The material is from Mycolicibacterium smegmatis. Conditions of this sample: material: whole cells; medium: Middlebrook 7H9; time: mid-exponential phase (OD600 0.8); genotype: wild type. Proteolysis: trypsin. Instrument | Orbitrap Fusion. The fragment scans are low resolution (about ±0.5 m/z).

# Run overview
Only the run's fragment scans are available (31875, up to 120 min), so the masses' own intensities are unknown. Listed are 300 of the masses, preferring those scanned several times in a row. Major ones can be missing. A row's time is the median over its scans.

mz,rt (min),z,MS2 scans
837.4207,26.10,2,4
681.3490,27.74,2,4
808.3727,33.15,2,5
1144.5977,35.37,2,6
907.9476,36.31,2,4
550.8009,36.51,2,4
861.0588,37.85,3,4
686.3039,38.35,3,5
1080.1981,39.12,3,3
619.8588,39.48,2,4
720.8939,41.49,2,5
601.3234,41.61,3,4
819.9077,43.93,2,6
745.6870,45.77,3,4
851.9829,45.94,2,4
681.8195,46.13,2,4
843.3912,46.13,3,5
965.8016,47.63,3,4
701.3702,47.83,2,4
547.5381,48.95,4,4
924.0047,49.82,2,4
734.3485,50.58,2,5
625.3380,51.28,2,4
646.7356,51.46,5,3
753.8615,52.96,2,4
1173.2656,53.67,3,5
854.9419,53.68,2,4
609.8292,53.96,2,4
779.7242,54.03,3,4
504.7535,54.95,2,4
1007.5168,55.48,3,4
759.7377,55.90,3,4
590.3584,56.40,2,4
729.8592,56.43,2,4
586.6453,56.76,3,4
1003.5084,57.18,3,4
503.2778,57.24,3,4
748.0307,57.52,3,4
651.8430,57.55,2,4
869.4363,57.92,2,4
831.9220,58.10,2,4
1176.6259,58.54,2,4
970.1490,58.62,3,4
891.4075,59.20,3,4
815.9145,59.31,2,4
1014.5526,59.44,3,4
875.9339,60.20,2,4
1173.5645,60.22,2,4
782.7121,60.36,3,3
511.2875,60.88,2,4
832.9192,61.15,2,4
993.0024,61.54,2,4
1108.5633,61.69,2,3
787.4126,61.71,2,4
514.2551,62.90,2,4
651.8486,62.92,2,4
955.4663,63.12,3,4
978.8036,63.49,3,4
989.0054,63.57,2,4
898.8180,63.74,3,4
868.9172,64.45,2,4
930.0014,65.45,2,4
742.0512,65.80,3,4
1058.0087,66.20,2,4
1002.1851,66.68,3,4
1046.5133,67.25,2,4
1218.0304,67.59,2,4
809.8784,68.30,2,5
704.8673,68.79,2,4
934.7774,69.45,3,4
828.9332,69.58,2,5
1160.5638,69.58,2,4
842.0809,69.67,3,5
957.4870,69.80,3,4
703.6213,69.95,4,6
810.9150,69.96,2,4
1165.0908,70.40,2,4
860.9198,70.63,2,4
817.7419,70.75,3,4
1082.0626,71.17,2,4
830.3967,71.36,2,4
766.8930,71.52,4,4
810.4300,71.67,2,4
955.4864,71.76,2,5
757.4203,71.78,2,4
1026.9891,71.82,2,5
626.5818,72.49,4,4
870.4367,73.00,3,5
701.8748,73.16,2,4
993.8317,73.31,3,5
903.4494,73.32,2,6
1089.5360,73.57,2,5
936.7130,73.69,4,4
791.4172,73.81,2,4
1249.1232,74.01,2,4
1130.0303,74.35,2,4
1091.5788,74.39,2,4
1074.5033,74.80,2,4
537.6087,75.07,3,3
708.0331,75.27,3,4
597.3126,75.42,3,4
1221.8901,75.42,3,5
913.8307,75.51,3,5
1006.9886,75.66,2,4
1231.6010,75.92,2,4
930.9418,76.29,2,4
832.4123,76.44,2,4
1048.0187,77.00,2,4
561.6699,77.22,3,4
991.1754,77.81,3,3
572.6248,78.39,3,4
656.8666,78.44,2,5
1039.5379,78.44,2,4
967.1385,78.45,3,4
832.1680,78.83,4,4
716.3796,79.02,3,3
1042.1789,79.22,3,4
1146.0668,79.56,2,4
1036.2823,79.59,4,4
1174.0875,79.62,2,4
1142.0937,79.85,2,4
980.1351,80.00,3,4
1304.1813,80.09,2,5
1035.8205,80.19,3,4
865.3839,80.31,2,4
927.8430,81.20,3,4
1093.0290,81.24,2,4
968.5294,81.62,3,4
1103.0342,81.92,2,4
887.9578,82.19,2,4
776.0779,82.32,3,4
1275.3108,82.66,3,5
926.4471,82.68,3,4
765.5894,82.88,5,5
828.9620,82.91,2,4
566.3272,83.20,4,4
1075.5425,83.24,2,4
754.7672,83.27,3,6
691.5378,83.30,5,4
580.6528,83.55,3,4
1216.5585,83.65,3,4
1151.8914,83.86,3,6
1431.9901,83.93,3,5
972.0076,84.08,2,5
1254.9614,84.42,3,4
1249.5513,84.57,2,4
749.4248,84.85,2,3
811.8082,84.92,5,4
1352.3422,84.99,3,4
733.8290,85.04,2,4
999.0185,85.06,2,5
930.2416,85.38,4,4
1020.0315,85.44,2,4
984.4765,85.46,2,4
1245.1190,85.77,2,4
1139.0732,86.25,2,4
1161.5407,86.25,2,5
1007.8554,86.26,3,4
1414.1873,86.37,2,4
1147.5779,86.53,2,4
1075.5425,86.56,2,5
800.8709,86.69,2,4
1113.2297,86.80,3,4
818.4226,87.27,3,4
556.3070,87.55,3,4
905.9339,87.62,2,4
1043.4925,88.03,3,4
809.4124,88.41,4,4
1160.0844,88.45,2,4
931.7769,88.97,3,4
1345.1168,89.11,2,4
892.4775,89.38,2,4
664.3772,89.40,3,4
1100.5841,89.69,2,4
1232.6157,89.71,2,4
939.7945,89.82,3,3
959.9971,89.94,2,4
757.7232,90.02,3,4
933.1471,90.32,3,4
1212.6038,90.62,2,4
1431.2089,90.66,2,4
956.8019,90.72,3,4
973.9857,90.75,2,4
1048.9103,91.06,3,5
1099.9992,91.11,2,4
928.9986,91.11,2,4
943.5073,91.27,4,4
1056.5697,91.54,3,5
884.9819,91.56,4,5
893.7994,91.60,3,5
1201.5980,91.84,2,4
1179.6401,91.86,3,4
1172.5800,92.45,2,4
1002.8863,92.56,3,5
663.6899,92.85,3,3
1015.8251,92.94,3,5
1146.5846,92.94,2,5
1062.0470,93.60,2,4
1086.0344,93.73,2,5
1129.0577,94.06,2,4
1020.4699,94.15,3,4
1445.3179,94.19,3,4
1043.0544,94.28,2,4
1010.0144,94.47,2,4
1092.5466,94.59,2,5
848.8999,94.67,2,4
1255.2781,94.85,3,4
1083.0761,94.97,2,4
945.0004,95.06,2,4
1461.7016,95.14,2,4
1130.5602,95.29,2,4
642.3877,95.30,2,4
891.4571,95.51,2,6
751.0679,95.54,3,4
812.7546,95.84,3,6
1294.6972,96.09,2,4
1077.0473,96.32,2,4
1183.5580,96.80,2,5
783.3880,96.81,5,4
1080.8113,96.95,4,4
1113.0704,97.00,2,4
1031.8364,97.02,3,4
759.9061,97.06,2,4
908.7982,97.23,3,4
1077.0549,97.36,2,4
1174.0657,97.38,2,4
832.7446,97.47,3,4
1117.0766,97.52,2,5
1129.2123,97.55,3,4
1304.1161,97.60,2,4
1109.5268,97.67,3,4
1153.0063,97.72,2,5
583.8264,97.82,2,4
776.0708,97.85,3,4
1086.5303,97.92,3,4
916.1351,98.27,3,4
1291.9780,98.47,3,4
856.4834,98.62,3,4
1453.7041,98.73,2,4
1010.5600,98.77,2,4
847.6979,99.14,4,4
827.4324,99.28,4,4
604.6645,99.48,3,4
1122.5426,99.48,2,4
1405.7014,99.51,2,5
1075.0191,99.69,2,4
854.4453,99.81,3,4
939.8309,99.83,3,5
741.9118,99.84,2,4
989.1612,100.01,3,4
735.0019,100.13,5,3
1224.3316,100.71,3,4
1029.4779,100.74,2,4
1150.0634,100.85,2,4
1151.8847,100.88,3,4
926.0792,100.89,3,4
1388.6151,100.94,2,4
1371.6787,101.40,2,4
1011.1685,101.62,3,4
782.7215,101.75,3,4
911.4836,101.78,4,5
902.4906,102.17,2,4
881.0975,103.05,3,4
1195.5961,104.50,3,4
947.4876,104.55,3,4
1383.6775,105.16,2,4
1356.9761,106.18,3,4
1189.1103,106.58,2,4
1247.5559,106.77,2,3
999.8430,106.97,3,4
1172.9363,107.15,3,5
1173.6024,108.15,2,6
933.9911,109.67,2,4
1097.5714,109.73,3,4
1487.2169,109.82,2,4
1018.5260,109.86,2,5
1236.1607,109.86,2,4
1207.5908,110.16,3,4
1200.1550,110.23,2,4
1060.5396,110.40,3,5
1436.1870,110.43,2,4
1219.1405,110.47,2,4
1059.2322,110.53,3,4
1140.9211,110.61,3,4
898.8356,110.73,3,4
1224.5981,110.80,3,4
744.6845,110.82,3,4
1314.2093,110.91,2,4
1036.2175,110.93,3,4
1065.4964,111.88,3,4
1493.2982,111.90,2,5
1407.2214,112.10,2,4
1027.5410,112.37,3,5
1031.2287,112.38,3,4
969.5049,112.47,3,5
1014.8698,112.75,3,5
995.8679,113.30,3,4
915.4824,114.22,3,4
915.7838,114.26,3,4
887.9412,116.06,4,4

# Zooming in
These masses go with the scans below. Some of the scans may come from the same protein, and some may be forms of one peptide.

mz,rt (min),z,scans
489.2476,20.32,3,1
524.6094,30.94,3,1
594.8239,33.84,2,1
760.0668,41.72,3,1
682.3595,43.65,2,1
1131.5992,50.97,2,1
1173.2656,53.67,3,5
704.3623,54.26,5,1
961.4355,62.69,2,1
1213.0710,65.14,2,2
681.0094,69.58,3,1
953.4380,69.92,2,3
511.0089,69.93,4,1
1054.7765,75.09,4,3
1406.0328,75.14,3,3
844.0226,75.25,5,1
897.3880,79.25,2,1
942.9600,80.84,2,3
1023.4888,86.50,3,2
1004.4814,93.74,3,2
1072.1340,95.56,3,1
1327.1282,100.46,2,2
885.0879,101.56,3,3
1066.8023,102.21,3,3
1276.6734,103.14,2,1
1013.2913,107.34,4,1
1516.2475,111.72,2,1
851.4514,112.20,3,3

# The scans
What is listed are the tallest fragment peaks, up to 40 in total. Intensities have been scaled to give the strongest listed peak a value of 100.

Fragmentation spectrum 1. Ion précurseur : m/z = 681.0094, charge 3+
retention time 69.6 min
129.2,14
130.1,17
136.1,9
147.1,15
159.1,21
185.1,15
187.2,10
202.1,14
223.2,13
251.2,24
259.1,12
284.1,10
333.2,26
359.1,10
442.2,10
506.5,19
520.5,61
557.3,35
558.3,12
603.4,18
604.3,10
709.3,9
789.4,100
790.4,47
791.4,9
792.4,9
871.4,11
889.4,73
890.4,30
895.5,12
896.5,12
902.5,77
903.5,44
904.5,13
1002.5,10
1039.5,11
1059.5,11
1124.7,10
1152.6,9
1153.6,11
Peak assignments:
mz,ion
147.1,y1
333.2,y2
792.4,y6
889.4,y7
1002.5,y8
136.1,b2++
603.4,b5
789.4,b7
902.5,b8
1039.5,b9
520.5,b9++
1152.6,b10
130.1,y1-NH3
871.4,y7-H2O
129.2,a1 or y1-H2O
159.1,immonium W
790.4,b7 M+1
890.4,y7 M+1
903.5,b8 M+1
Match: RLFADADIHIPTQDDWK
Probability correct: 0.99
From: Ribonucleoside-diphosphate reductase subunit alpha 1 (nrdE1, P0CG99)

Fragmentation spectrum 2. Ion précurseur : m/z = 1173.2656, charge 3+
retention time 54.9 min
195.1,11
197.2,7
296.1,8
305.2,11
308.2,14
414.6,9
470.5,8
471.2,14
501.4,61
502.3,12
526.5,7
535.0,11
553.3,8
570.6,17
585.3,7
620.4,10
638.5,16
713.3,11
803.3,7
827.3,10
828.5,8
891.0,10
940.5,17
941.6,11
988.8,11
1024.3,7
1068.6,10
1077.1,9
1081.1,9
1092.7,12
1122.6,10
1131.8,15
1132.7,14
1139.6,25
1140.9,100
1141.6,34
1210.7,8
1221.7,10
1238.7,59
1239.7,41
Peak assignments:
mz,ion
305.2,y3
501.4,y5
638.5,y6
1140.9,y22++
195.1,b2
308.2,b3
471.2,b4
585.3,b5
713.3,b6
827.3,b7
940.5,b8
1068.6,b9
535.0,b9++
1139.6,b10
1238.7,b11
1221.7,b11-NH3
570.6,b10++ or y16-H2O+++
502.3,y5 M+1
941.6,b8 M+1
1239.7,b11 M+1
Match: HGIYNQNLQAVPPTGSISYINHSTSSIHPVASK
Probability correct: 0.90
From: Ribonucleoside-diphosphate reductase subunit alpha 1 (nrdE1, P0CG99)

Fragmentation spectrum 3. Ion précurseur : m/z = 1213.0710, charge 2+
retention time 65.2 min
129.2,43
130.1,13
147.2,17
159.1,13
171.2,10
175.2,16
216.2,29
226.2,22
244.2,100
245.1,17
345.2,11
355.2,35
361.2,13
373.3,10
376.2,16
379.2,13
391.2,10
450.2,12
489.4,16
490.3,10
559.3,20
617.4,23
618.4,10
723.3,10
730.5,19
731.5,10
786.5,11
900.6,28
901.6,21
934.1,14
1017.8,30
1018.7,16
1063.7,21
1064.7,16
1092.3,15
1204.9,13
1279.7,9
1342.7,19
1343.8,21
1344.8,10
Peak assignments:
mz,ion
147.2,y1
244.2,y2
373.3,y3
559.3,y4
786.5,y6
216.2,b2
379.2,b3
450.2,b4
723.3,b7
934.1,b16++
129.2,y1-H2O
226.2,y2-H2O
355.2,y3-H2O
361.2,b3-H2O
159.1,immonium W
Match: SKYASGEFFDKYTDQVWEPK
Probability correct: 0.99
From: Ribonucleoside-diphosphate reductase subunit alpha 1 (nrdE1, P0CG99)

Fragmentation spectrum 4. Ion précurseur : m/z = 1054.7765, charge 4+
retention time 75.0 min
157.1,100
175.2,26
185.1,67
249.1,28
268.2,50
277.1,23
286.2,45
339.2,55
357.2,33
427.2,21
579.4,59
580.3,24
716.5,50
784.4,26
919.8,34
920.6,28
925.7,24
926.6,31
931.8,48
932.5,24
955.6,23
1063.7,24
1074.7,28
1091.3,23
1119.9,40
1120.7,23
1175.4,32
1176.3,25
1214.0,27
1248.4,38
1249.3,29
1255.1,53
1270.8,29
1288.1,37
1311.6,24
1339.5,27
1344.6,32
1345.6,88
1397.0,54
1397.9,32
Peak assignments:
mz,ion
175.2,y1
579.4,y5
716.5,y6
1074.7,y9
919.8,y17++
1091.3,y20++
1119.9,y21++
1248.4,y23++
1397.0,y26++
931.8,y26+++
185.1,b2
286.2,b3
357.2,b4
268.2,b3-H2O
339.2,b4-H2O
157.1,a2 or y1-H2O
580.3,y5 M+1
Match: ALTAVSDQTHITSVPSIEQGNNDSHAIGLGQMNLHGYLAR
Probability correct: 0.90
From: Ribonucleoside-diphosphate reductase subunit alpha 1 (nrdE1, P0CG99)

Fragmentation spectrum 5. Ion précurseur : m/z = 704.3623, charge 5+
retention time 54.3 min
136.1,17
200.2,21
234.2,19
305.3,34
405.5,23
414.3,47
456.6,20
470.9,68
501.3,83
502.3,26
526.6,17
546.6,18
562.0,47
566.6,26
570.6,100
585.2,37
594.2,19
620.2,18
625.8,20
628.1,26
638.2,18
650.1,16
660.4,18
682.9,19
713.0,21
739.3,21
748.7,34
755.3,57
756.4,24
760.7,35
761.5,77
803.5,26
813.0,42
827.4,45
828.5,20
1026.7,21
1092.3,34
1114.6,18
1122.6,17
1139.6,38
The same neutral mass as scan 2, at another charge. The peaks in common include that scan's b5, b7, b10, y3, y5 and y6.
Peak assignments:
mz,ion
234.2,y2
305.3,y3
501.3,y5
638.2,y6
1026.7,y10
625.8,y12++
682.9,y13++
1092.3,y21++
760.7,y22+++
585.2,b5
827.4,b7
414.3,b7++
470.9,b8++
1139.6,b10
570.6,b10++
1122.6,b10-NH3
620.2,b11++ or y6-H2O
136.1,immonium Y
502.3,y5 M+1
828.5,b7 M+1
Match: HGIYNQNLQAVPPTGSISYINHSTSSIHPVASK
Probability correct: 0.90
From: Ribonucleoside-diphosphate reductase subunit alpha 1 (nrdE1, P0CG99)

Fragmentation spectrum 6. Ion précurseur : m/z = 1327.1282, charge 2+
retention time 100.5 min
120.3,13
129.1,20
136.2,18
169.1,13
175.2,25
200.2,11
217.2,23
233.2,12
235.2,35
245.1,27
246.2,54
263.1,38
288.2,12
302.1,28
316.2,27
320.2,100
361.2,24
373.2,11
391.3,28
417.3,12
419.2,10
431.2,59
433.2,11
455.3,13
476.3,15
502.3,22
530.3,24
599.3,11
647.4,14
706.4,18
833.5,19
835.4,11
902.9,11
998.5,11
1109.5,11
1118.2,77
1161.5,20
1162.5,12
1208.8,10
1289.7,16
Peak assignments:
mz,ion
175.2,y1
246.2,y2
361.2,y3
476.3,y4
835.4,y7
998.5,y8
1161.5,y9
1289.7,y10
902.9,y15++
1118.2,y19++
263.1,b2
320.2,b3
419.2,b4
245.1,b2-H2O
302.1,b3-H2O
235.2,a2
391.3,a4
706.4,y6 or a7
120.3,immonium F
136.2,immonium Y
1162.5,y9 M+1
Match: VYGVPFADVSVTEKYYEMVDDAR
Probability correct: 0.99
From: Ribonucleoside-diphosphate reductase subunit alpha 1 (nrdE1, P0CG99)

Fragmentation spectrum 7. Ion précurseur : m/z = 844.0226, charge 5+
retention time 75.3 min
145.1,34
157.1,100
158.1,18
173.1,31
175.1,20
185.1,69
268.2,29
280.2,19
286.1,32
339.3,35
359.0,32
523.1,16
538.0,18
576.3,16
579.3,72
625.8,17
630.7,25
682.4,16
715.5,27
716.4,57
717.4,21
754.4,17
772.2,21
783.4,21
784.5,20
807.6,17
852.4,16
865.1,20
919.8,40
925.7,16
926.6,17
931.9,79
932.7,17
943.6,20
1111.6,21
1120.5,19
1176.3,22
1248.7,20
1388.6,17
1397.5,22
The same neutral mass as scan 4, at another charge and at about the same time. Shared peaks include that scan's b2, b3, y1, y5, y6, y17++ and y26+++.
Peak assignments:
mz,ion
175.1,y1
579.3,y5
716.4,y6
943.6,y8
538.0,y9++
715.5,y13++
807.6,y15++
919.8,y17++
931.9,y26+++
185.1,b2
286.1,b3
268.2,b3-H2O
1120.5,b11-NH3
157.1,a2 or y1-H2O
359.0,y6++ or y3
717.4,y6 M+1
Match: ALTAVSDQTHITSVPSIEQGNNDSHAIGLGQMNLHGYLAR
Probability correct: 0.90
From: Ribonucleoside-diphosphate reductase subunit alpha 1 (nrdE1, P0CG99)

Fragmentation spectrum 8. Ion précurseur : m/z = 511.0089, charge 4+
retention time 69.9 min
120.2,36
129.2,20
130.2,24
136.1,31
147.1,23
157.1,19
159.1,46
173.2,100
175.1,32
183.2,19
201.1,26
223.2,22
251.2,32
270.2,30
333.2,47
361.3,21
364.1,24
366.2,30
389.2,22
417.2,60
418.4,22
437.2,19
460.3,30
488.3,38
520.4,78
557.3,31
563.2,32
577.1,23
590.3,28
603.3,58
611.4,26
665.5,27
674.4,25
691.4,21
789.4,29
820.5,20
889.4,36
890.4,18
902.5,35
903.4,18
Same neutral mass as scan 1, in a different charge state and at about the same time. Recurring here: scan 1's b2++, b5, b7, b8, b9++, y1, y2 and y7.
Peak assignments:
mz,ion
147.1,y1
333.2,y2
563.2,y4
691.4,y5
889.4,y7
270.2,b2
136.1,b2++
417.2,b3
488.3,b4
603.3,b5
674.4,b6
789.4,b7
902.5,b8
520.4,b9++
577.1,b10++
130.2,y1-NH3
389.2,a3
129.2,a1 or y1-H2O
120.2,immonium F
159.1,immonium W
418.4,b3 M+1
890.4,y7 M+1
903.4,b8 M+1
Match: RLFADADIHIPTQDDWK
Probability correct: 0.99
From: Ribonucleoside-diphosphate reductase subunit alpha 1 (nrdE1, P0CG99)

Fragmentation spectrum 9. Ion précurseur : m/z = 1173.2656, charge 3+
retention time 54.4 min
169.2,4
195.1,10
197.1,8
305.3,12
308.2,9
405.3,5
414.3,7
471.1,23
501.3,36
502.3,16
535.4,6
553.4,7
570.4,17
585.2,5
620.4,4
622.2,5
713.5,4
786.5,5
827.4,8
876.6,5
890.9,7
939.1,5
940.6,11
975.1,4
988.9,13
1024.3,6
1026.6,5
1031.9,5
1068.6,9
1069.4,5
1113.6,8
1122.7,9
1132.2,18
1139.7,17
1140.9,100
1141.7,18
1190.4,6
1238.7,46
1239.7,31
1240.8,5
The same precursor as scan 2 and at about the same time. The peaks in common include that scan's b6, b7, b8, b10, b11, y3, y5 and y22++.
Peak assignments:
mz,ion
305.3,y3
501.3,y5
1026.6,y10
1113.6,y11
1140.9,y22++
1190.4,y23++
195.1,b2
308.2,b3
585.2,b5
713.5,b6
827.4,b7
414.3,b7++
940.6,b8
1139.7,b10
570.4,b10++
1238.7,b11
471.1,b4 or b8++
1068.6,b9 or b20-H2O++
502.3,y5 M+1
1239.7,b11 M+1
Match: HGIYNQNLQAVPPTGSISYINHSTSSIHPVASK
Probability correct: 0.90
From: Ribonucleoside-diphosphate reductase subunit alpha 1 (nrdE1, P0CG99)

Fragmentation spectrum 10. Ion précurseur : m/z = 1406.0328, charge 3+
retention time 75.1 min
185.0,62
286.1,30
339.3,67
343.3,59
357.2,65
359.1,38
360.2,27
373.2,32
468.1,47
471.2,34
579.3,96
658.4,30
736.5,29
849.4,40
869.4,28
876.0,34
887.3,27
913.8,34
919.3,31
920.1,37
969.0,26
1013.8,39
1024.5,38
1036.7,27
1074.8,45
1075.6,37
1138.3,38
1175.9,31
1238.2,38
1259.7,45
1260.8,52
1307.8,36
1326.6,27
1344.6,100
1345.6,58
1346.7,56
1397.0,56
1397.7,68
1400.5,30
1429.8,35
Same neutral mass as scan 7, at another charge and at about the same time. Recurring here: that scan's b2, b3 and y5.
Peak assignments:
mz,ion
359.1,y3
579.3,y5
1074.8,y9
1259.7,y11
1429.8,y13
876.0,y16++
1397.0,y26++
185.0,b2
286.1,b3
357.2,b4
658.4,b7
887.3,b9
1024.5,b10
869.4,b9-H2O
Match: ALTAVSDQTHITSVPSIEQGNNDSHAIGLGQMNLHGYLAR
Probability correct: 0.90
From: Ribonucleoside-diphosphate reductase subunit alpha 1 (nrdE1, P0CG99)

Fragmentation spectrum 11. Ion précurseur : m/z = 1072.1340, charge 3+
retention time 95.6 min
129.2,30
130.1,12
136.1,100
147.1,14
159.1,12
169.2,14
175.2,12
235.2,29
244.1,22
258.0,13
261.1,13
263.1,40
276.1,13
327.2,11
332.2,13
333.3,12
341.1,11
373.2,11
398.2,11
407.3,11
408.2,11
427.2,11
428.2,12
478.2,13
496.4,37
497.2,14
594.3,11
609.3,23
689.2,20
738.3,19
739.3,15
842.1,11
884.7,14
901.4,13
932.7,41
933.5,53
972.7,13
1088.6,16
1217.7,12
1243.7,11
Peak assignments:
mz,ion
147.1,y1
276.1,y2
496.4,y4
609.3,y5
738.3,y6
901.4,y7
263.1,b2
594.3,b5
129.2,y1-H2O
478.2,y4-H2O
933.5,y15-H2O++
408.2,b3-H2O
235.2,a2
398.2,a3
136.1,immonium Y
497.2,y4 M+1
Match: VYYPAPYM(+15.99)TNDNLDYYQDAYEIGYEK
Probability correct: 0.90
From: Ribonucleoside-diphosphate reductase subunit alpha 1 (nrdE1, P0CG99)

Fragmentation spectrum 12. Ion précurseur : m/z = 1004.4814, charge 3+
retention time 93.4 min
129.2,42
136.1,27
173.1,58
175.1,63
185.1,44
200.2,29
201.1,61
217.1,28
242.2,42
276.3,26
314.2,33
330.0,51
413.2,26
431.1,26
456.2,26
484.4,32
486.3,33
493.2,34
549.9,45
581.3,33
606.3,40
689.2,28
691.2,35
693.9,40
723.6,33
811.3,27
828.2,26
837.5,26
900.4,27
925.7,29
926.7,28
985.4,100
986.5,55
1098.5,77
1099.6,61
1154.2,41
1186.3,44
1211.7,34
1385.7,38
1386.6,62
Peak assignments:
mz,ion
581.3,y5
811.3,y7
1385.7,y12
985.4,b9
493.2,b9++
1098.5,b10
549.9,b10++
1211.7,b11
606.3,b11++
129.2,y1-H2O
200.2,y2-H2O
201.1,y2-NH3
136.1,immonium Y
986.5,b9 M+1
1099.6,b10 M+1
Match: ITHSNLCSEILQVSTPSEFNDDLSYAK
Probability correct: 0.90
From: Ribonucleoside-diphosphate reductase subunit alpha 1 (nrdE1, P0CG99)

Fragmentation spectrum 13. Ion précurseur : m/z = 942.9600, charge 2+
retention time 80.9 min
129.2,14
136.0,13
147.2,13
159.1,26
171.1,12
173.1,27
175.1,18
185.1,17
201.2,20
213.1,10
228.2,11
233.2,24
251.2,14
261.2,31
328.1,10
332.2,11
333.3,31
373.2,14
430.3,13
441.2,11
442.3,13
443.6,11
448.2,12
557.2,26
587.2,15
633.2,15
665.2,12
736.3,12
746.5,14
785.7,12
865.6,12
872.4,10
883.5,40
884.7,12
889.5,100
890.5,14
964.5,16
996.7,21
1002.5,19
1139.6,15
Compared with scan 1, the neutral mass is about 156.10 Da lighter. The peaks in common include that scan's y1, y2, y7 and y8. Moved by the same mass, divided by the ion's charge: scan 1's b7 to 633.2 (b6 here), b8 to 746.5 (b7 here), b9 to 883.5 (b8 here), b9++ to 442.3 (b8++ here), b10 to 996.7 (b9 here).
Peak assignments:
mz,ion
147.2,y1
333.3,y2
448.2,y3
889.5,y7
1002.5,y8
1139.6,y9
261.2,b2
332.2,b3
633.2,b6
746.5,b7
883.5,b8
442.3,b8++
996.7,b9
129.2,y1-H2O
872.4,y7-NH3
865.6,b8-H2O
233.2,a2
430.3,y3-H2O or b4-NH3
159.1,immonium W
884.7,b8 M+1
890.5,y7 M+1
Match: LFADADIHIPTQDDWK
Probability correct: 0.99
From: Ribonucleoside-diphosphate reductase subunit alpha 1 (nrdE1, P0CG99)

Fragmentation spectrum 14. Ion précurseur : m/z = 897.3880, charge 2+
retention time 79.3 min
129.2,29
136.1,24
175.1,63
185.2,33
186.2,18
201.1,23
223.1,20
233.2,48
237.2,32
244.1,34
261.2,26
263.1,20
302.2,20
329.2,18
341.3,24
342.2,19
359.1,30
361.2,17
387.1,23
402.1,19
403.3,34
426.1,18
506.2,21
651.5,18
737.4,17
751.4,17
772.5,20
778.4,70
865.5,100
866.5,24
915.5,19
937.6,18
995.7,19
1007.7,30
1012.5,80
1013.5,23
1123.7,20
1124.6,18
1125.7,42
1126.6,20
Peak assignments:
mz,ion
175.1,y1
403.3,y3
778.4,y6
865.5,y7
1012.5,y8
1125.7,y9
244.1,b2
359.1,b3
506.2,b4
341.3,b3-H2O
136.1,immonium Y
866.5,y7 M+1
1013.5,y8 M+1
1126.6,y9 M+1
Match: NEDM(+15.99)YLFSPYDVER
Probability correct: 0.99
From: Ribonucleoside-diphosphate reductase subunit alpha 1 (nrdE1, P0CG99)

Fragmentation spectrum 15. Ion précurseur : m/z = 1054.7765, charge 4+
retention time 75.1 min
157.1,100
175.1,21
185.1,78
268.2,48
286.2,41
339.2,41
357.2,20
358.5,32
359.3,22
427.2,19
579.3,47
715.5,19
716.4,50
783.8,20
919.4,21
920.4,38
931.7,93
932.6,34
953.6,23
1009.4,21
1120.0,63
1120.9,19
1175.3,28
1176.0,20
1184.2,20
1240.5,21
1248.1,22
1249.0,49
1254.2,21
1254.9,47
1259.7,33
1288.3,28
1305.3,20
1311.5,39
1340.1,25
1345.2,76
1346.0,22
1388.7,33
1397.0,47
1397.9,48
The same precursor as scan 4 and at about the same time. Shared peaks include scan 4's y1, y5, y6, y17++, y21++, y23++, y26++ and y26+++.
Peak assignments:
mz,ion
175.1,y1
359.3,y3
579.3,y5
716.4,y6
1259.7,y11
715.5,y13++
919.4,y17++
1120.0,y21++
1248.1,y23++
1397.0,y26++
931.7,y26+++
185.1,b2
286.2,b3
357.2,b4
268.2,b3-H2O
339.2,b4-H2O
157.1,y1-H2O or a2
Match: ALTAVSDQTHITSVPSIEQGNNDSHAIGLGQMNLHGYLAR
Probability correct: 0.90
From: Ribonucleoside-diphosphate reductase subunit alpha 1 (nrdE1, P0CG99)

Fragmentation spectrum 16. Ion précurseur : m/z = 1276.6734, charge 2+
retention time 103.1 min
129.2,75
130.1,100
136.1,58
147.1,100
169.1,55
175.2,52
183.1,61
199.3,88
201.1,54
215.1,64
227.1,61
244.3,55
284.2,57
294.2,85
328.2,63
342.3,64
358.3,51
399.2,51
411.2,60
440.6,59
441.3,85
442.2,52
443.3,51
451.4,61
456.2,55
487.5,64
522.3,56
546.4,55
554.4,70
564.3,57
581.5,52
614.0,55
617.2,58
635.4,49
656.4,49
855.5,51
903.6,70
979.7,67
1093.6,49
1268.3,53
Peak assignments:
mz,ion
147.1,y1
294.2,y2
441.3,y3
554.4,y4
855.5,y7
227.1,b2
342.3,b3
129.2,y1-H2O
199.3,a2
136.1,immonium Y
Match: IIDTYAAATQHVDQGLSLTLFFK
Probability correct: 0.90
From: Ribonucleoside-diphosphate reductase subunit alpha 1 (nrdE1, P0CG99)

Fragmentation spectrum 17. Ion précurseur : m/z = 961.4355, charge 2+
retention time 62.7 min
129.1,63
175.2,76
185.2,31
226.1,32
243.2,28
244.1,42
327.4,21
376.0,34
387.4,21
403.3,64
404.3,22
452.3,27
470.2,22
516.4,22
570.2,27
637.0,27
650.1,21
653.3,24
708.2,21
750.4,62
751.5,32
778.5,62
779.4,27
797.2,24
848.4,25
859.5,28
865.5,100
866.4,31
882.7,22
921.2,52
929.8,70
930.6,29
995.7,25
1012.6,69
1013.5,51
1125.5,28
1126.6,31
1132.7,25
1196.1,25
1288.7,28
Relative to scan 14, this peptide measures about 128.10 Da heavier. The peaks in common include scan 14's y1, y3, y6, y7, y8 and y9.
Peak assignments:
mz,ion
175.2,y1
403.3,y3
778.5,y6
865.5,y7
1012.6,y8
1125.5,y9
1288.7,y10
243.2,b2
797.2,b6
848.4,y7-NH3
470.2,b4-NH3
1126.6,b9-H2O
404.3,y3 M+1
866.4,y7 M+1
1013.5,y8 M+1
Match: KNEDM(+15.99)YLFSPYDVER
Probability correct: 0.99
From: Ribonucleoside-diphosphate reductase subunit alpha 1 (nrdE1, P0CG99)

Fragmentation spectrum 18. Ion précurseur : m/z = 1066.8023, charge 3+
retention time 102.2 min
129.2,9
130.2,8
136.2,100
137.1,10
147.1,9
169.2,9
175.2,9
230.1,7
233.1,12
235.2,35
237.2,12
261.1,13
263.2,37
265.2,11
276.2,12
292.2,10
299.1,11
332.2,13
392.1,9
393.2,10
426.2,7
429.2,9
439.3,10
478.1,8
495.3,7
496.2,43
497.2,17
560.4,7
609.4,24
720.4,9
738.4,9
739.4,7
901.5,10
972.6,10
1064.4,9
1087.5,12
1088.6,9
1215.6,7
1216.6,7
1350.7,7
Compared with scan 11, the neutral mass is about 16.00 Da lighter. Recurring here: scan 11's b2, y1, y2, y4, y5, y6 and y7.
Peak assignments:
mz,ion
147.1,y1
276.2,y2
439.3,y3
496.2,y4
609.4,y5
738.4,y6
901.5,y7
972.6,y8
1087.5,y9
1215.6,y10
263.2,b2
426.2,b3
129.2,y1-H2O
720.4,y6-H2O
235.2,a2
495.3,a4
136.2,immonium Y
497.2,y4 M+1
1088.6,y9 M+1
Match: VYYPAPYMTNDNLDYYQDAYEIGYEK
Probability correct: 0.90
From: Ribonucleoside-diphosphate reductase subunit alpha 1 (nrdE1, P0CG99)

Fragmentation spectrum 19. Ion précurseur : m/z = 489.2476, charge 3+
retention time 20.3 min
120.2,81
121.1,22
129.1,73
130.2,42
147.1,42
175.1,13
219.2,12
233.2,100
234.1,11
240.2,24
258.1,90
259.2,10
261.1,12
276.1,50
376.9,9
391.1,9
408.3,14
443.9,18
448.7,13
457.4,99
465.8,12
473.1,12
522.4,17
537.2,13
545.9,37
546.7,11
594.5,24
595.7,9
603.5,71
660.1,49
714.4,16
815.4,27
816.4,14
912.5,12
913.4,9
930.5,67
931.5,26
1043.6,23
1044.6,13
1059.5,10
Peak assignments:
mz,ion
147.1,y1
276.1,y2
391.1,y3
545.9,y9++
603.5,y10++
660.1,y11++
261.1,b2
129.1,y1-H2O
594.5,y10-H2O++
233.2,a2
120.2,immonium F
Match: FLDTKRENADEK
Probability correct: 0.90
From: Ribonucleoside-diphosphate reductase subunit alpha 1 (nrdE1, P0CG99)

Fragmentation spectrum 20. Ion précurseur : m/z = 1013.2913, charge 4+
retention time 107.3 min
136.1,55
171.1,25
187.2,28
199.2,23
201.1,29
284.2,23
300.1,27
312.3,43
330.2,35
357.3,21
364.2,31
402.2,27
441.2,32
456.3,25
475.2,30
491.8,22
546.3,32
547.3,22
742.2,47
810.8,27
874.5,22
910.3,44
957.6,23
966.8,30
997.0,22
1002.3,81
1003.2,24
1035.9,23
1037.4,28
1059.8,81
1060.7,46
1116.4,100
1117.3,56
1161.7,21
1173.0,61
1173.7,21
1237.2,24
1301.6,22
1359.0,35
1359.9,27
Peak assignments:
mz,ion
742.2,y13++
810.8,y14++
874.5,y15++
910.3,y16++
1002.3,y18++
1059.8,y19++
1173.0,y21++
1237.2,y22++
1301.6,y23++
1359.0,y24++
330.2,b3
201.1,y2-NH3
475.2,b4-H2O
546.3,b5-H2O
966.8,y17++ or b18++
1116.4,y20++ or b21++
136.1,immonium Y
Match: ESLYAELGLADATDEQLLDALAQHPILIERPFVVTAK
Probability correct: 0.90
From: arsenate reductase (glutathione/glutaredoxin) (MSMEI_5279, I7GE44)

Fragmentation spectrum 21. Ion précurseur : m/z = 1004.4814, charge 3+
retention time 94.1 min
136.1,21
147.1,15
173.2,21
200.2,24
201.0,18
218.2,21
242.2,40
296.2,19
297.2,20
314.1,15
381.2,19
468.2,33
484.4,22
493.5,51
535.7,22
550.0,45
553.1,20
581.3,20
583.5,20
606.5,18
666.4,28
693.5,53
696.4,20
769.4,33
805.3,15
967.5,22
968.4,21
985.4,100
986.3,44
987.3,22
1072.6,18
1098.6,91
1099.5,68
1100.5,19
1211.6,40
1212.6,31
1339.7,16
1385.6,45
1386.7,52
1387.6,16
Same precursor as scan 12. Recurring here: that scan's b9, b9++, b10, b10++, b11, b11++, y5 and y12.
Peak assignments:
mz,ion
147.1,y1
218.2,y2
381.2,y3
468.2,y4
581.3,y5
696.4,y6
1072.6,y9
1385.6,y12
693.5,y12++
666.4,b6
769.4,b7
985.4,b9
493.5,b9++
1098.6,b10
550.0,b10++
1211.6,b11
606.5,b11++
1339.7,b12
200.2,y2-H2O
967.5,b9-H2O
136.1,immonium Y
986.3,b9 M+1
1099.5,b10 M+1
1212.6,b11 M+1
Match: ITHSNLCSEILQVSTPSEFNDDLSYAK
Probability correct: 0.99
From: Ribonucleoside-diphosphate reductase subunit alpha 1 (nrdE1, P0CG99)

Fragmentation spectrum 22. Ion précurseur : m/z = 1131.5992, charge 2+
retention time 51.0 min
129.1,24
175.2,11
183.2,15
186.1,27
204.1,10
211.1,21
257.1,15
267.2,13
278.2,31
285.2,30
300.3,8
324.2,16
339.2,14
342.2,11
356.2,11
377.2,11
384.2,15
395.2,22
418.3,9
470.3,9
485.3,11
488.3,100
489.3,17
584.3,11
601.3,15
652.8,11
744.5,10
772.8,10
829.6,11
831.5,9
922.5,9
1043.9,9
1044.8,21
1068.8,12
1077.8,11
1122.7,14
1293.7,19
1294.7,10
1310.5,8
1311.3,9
Peak assignments:
mz,ion
278.2,y2
488.3,y4
601.3,y5
829.6,y15++
267.2,b2
324.2,b3
395.2,b4
831.5,b16++
129.1,y1-H2O
470.3,y4-H2O
584.3,y5-NH3
377.2,b4-H2O
1122.7,prec-H2O++
489.3,y4 M+1
Match: EHGAPIKNIENQSSGVIPIMK
Probability correct: 0.90
From: Ribonucleoside-diphosphate reductase subunit alpha 1 (nrdE1, P0CG99)

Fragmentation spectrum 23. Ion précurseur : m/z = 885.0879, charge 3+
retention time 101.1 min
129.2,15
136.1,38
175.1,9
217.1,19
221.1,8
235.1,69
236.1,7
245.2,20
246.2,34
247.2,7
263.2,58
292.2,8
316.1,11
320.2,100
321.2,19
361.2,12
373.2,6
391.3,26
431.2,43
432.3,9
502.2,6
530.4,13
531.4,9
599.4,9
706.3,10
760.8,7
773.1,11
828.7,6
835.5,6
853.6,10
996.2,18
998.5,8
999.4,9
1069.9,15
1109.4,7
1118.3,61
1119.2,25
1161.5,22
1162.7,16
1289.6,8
Same neutral mass as scan 6, at another charge. Shared peaks include that scan's y1, y2, y3, y7, y8, y9, y10 and y19++.
Peak assignments:
mz,ion
175.1,y1
246.2,y2
361.2,y3
706.3,y6
835.5,y7
998.5,y8
1161.5,y9
1289.6,y10
760.8,y12++
853.6,y14++
996.2,y17++
1069.9,y18++
1118.3,y19++
263.2,b2
320.2,b3
828.7,b15++
245.2,b2-H2O
235.1,a2
292.2,a3
391.3,a4
136.1,immonium Y
1162.7,y9 M+1
Match: VYGVPFADVSVTEKYYEMVDDAR
Probability correct: 0.99
From: Ribonucleoside-diphosphate reductase subunit alpha 1 (nrdE1, P0CG99)

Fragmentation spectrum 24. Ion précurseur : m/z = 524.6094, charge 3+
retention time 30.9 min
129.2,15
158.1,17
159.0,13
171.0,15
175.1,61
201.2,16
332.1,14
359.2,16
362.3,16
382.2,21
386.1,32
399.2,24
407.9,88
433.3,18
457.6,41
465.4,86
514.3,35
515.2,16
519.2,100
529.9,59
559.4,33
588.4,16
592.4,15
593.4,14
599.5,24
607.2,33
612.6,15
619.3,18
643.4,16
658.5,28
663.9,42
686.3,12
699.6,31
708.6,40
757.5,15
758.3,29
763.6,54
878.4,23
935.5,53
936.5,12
Peak assignments:
mz,ion
175.1,y1
359.2,y3
559.4,y5
658.5,y6
407.9,y7++
465.4,y8++
529.9,y9++
708.6,y12++
399.2,b3
514.3,b4
758.3,b6
457.6,b7++
362.3,b9+++
607.2,b10++
663.9,b11++
699.6,b12++
158.1,y1-NH3
382.2,b3-NH3
129.2,a1
515.2,b4 M+1
Match: RIEDEDRVAELAR
Probability correct: 0.99
From: DNA repair protein RecN (recN, I7G3I8)

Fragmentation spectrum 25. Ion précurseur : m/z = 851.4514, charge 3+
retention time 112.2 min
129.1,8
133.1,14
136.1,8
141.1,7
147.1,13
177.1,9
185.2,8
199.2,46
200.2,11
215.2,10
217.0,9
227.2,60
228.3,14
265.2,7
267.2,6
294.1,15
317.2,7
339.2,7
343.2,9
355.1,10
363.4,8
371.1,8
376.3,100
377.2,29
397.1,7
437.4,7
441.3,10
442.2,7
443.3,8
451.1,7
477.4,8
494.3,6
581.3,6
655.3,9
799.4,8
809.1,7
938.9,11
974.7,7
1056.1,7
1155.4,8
The same neutral mass as scan 16, in a different charge state, but 9 min later. Recurring here: that scan's b2, y1, y2 and y3.
Peak assignments:
mz,ion
147.1,y1
294.1,y2
441.3,y3
655.3,y5
938.9,y17++
227.2,b2
443.3,b4
339.2,b6++
129.1,y1-H2O
199.2,a2
136.1,immonium Y
Match: IIDTYAAATQHVDQGLSLTLFFK
Probability correct: 0.90
From: Ribonucleoside-diphosphate reductase subunit alpha 1 (nrdE1, P0CG99)

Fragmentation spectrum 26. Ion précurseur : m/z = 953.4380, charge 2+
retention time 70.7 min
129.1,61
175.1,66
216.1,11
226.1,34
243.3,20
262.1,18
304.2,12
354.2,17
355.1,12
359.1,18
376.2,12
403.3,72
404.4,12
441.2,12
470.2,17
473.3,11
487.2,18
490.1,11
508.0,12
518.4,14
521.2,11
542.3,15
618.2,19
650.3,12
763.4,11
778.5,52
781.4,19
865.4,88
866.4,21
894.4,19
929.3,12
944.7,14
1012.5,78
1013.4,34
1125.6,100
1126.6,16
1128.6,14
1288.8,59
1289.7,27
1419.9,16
Relative to scan 17, this peptide measures about 16.00 Da lighter. Recurring here: that scan's b2, y1, y3, y6, y7, y8, y9 and y10. Shifted by that mass: scan 17's b6 to 781.4.
Peak assignments:
mz,ion
175.1,y1
304.2,y2
403.3,y3
518.4,y4
778.5,y6
865.4,y7
1012.5,y8
1125.6,y9
1288.8,y10
243.3,b2
487.2,b4
618.2,b5
781.4,b6
894.4,b7
521.2,b8++
1128.6,b9
226.1,b2-NH3
354.2,b3-H2O
470.2,b4-NH3
763.4,b6-H2O
944.7,prec-H2O++
404.4,y3 M+1
866.4,y7 M+1
1013.4,y8 M+1
1126.6,y9 M+1
1289.7,y10 M+1
Match: KNEDMYLFSPYDVER
Probability correct: 0.99
From: Ribonucleoside-diphosphate reductase subunit alpha 1 (nrdE1, P0CG99)

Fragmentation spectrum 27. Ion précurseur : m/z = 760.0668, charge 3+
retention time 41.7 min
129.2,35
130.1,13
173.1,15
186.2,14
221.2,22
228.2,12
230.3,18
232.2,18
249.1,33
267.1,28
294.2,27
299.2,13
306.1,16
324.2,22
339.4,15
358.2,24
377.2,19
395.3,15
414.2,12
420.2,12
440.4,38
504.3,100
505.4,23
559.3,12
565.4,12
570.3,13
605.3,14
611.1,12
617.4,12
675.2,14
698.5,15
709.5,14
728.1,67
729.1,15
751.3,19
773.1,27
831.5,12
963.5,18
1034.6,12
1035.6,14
Against scan 22, the neutral mass is about 15.99 Da heavier. The peaks in common include scan 22's b2, b3, b4 and b16++. Moved by the same mass: scan 22's y2 to 294.2, y4 to 504.3, y5 to 617.4.
Peak assignments:
mz,ion
294.2,y2
504.3,y4
617.4,y5
267.1,b2
324.2,b3
395.3,b4
605.3,b6
831.5,b16++
129.2,y1-H2O
698.5,y6-H2O
249.1,b2-H2O
306.1,b3-H2O
377.2,b4-H2O
505.4,y4 M+1
Match: EHGAPIKNIENQSSGVIPIM(+15.99)K
Probability correct: 0.99
From: Ribonucleoside-diphosphate reductase subunit alpha 1 (nrdE1, P0CG99)

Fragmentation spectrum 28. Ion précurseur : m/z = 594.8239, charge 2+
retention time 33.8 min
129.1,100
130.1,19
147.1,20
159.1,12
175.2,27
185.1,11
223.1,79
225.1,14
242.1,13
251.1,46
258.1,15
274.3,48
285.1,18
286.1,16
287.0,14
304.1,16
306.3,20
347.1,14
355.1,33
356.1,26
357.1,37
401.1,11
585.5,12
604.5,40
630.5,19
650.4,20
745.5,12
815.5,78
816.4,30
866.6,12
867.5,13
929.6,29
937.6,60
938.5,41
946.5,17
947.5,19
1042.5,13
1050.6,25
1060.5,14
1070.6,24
Peak assignments:
mz,ion
175.2,y1
274.3,y2
630.5,y6
745.5,y7
816.4,y8
929.6,y9
1060.5,y10
1042.5,y10-H2O
242.1,b2-H2O
Match: KMIADAGIDVR
Probability correct: 0.99
From: arsenate reductase (glutathione/glutaredoxin) (MSMEI_5279, I7GE44)

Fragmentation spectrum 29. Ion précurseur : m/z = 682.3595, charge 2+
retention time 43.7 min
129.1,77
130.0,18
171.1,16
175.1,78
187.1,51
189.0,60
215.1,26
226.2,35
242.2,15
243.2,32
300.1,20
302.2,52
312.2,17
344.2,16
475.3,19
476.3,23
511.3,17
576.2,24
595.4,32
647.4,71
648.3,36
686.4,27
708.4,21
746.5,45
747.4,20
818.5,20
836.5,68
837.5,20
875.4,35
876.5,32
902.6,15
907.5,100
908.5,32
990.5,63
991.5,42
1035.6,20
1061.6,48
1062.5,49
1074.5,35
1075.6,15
Peak assignments:
mz,ion
175.1,y1
595.4,y4
708.4,y5
836.5,y6
907.5,y7
1035.6,y8
215.1,b2
344.2,y2-NH3
818.5,y6-H2O
312.2,b3-NH3
511.3,b5-NH3
187.1,a2
837.5,y6 M+1
908.5,y7 M+1
Match: DVNKAQIYAWR
Probability correct: 0.99
From: Ribonucleoside-diphosphate reductase subunit alpha 1 (nrdE1, P0CG99)

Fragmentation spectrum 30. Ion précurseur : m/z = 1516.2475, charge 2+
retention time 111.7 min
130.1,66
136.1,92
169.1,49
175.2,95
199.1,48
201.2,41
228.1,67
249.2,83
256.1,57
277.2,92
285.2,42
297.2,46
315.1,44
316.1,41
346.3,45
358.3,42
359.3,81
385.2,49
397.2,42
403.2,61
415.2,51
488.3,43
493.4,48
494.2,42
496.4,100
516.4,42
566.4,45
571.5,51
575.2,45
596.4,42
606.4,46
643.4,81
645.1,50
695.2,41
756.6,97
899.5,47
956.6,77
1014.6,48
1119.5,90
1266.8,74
Peak assignments:
mz,ion
175.2,y1
359.3,y3
496.4,y4
643.4,y5
756.6,y6
956.6,y8
1119.5,y9
1266.8,y10
277.2,b2
899.5,b8
566.4,b5-H2O
249.2,a2
136.1,immonium Y
Match: IYYGSEEGIDFTNIYFYTVLFHALR
Probability correct: 0.90
From: Ribonucleoside-diphosphate reductase subunit alpha 1 (nrdE1, P0CG99)

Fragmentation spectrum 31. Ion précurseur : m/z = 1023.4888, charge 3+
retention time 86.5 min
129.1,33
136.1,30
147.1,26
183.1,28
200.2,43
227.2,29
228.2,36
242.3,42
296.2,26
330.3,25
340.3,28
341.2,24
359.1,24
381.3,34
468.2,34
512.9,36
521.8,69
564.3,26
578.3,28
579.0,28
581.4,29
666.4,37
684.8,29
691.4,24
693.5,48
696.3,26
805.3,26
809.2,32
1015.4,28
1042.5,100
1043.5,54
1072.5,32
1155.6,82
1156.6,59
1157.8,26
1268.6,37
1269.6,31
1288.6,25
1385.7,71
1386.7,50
Against scan 12, this peptide measures about 57.02 Da heavier. Shared peaks include that scan's y5 and y12. Shifted by that mass, divided by the ion's charge: scan 12's b9 to 1042.5, b9++ to 521.8, b10 to 1155.6, b10++ to 578.3, b11 to 1268.6.
Peak assignments:
mz,ion
147.1,y1
381.3,y3
468.2,y4
581.4,y5
696.3,y6
1072.5,y9
1288.6,y11
1385.7,y12
693.5,y12++
666.4,b6
1042.5,b9
521.8,b9++
1155.6,b10
578.3,b10++
1268.6,b11
129.1,y1-H2O
200.2,y2-H2O
564.3,y5-NH3
136.1,immonium Y
1043.5,b9 M+1
1156.6,b10 M+1
1269.6,b11 M+1
1386.7,y12 M+1
Match: ITHSNLC(+57.02)SEILQVSTPSEFNDDLSYAK
Probability correct: 0.90
From: Ribonucleoside-diphosphate reductase subunit alpha 1 (nrdE1, P0CG99)

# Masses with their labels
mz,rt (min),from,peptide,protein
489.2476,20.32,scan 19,FLDTKRENADEK,nrdE1
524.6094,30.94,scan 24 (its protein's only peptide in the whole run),RIEDEDRVAELAR,recN (rests on one peptide)
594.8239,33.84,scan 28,KMIADAGIDVR,arsenate reductase (glutathione/glutaredoxin) (I7GE44)
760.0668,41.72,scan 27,EHGAPIKNIENQSSGVIPIM(+15.99)K,nrdE1
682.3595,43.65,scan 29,DVNKAQIYAWR,nrdE1
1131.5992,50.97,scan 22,EHGAPIKNIENQSSGVIPIMK,nrdE1
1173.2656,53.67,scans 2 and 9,HGIYNQNLQAVPPTGSISYINHSTSSIHPVASK,nrdE1
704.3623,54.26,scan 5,HGIYNQNLQAVPPTGSISYINHSTSSIHPVASK,nrdE1
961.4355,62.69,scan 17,KNEDM(+15.99)YLFSPYDVER,nrdE1
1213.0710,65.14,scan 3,SKYASGEFFDKYTDQVWEPK,nrdE1
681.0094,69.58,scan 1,RLFADADIHIPTQDDWK,nrdE1
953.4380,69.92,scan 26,KNEDMYLFSPYDVER,nrdE1
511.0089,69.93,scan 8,RLFADADIHIPTQDDWK,nrdE1
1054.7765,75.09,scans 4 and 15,ALTAVSDQTHITSVPSIEQGNNDSHAIGLGQMNLHGYLAR,nrdE1
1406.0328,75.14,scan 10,ALTAVSDQTHITSVPSIEQGNNDSHAIGLGQMNLHGYLAR,nrdE1
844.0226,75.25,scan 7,ALTAVSDQTHITSVPSIEQGNNDSHAIGLGQMNLHGYLAR,nrdE1
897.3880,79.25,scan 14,NEDM(+15.99)YLFSPYDVER,nrdE1
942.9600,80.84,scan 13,LFADADIHIPTQDDWK,nrdE1
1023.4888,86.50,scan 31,ITHSNLC(+57.02)SEILQVSTPSEFNDDLSYAK,nrdE1
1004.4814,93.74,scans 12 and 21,ITHSNLCSEILQVSTPSEFNDDLSYAK,nrdE1
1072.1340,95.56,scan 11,VYYPAPYM(+15.99)TNDNLDYYQDAYEIGYEK,nrdE1
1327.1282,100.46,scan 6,VYGVPFADVSVTEKYYEMVDDAR,nrdE1
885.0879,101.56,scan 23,VYGVPFADVSVTEKYYEMVDDAR,nrdE1
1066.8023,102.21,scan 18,VYYPAPYMTNDNLDYYQDAYEIGYEK,nrdE1
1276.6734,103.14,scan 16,IIDTYAAATQHVDQGLSLTLFFK,nrdE1
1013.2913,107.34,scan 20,ESLYAELGLADATDEQLLDALAQHPILIERPFVVTAK,arsenate reductase (glutathione/glutaredoxin) (I7GE44)
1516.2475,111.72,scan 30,IYYGSEEGIDFTNIYFYTVLFHALR,nrdE1
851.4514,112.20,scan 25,IIDTYAAATQHVDQGLSLTLFFK,nrdE1

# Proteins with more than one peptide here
- Scans 1, 2, 3, 4, 5, 6, 7, 8, 9, 10, 11, 12, 13, 14, 15, 16, 17, 18, 19, 21, 22, 23, 25, 26, 27, 29, 30 and 31: 15 peptides of Ribonucleoside-diphosphate reductase subunit alpha 1 (nrdE1, P0CG99). These scans cover residues 224-244, 277-288, 310-347, 390-416, 449-488, 491-515, 534-553, 559-575, 584-616, 628-676 and 683-693 of its 722 residues.
- Scans 20 and 28: 2 peptides of arsenate reductase (glutathione/glutaredoxin) (MSMEI_5279, I7GE44). These scans cover residues 47-57 and 64-100 of its 115 residues.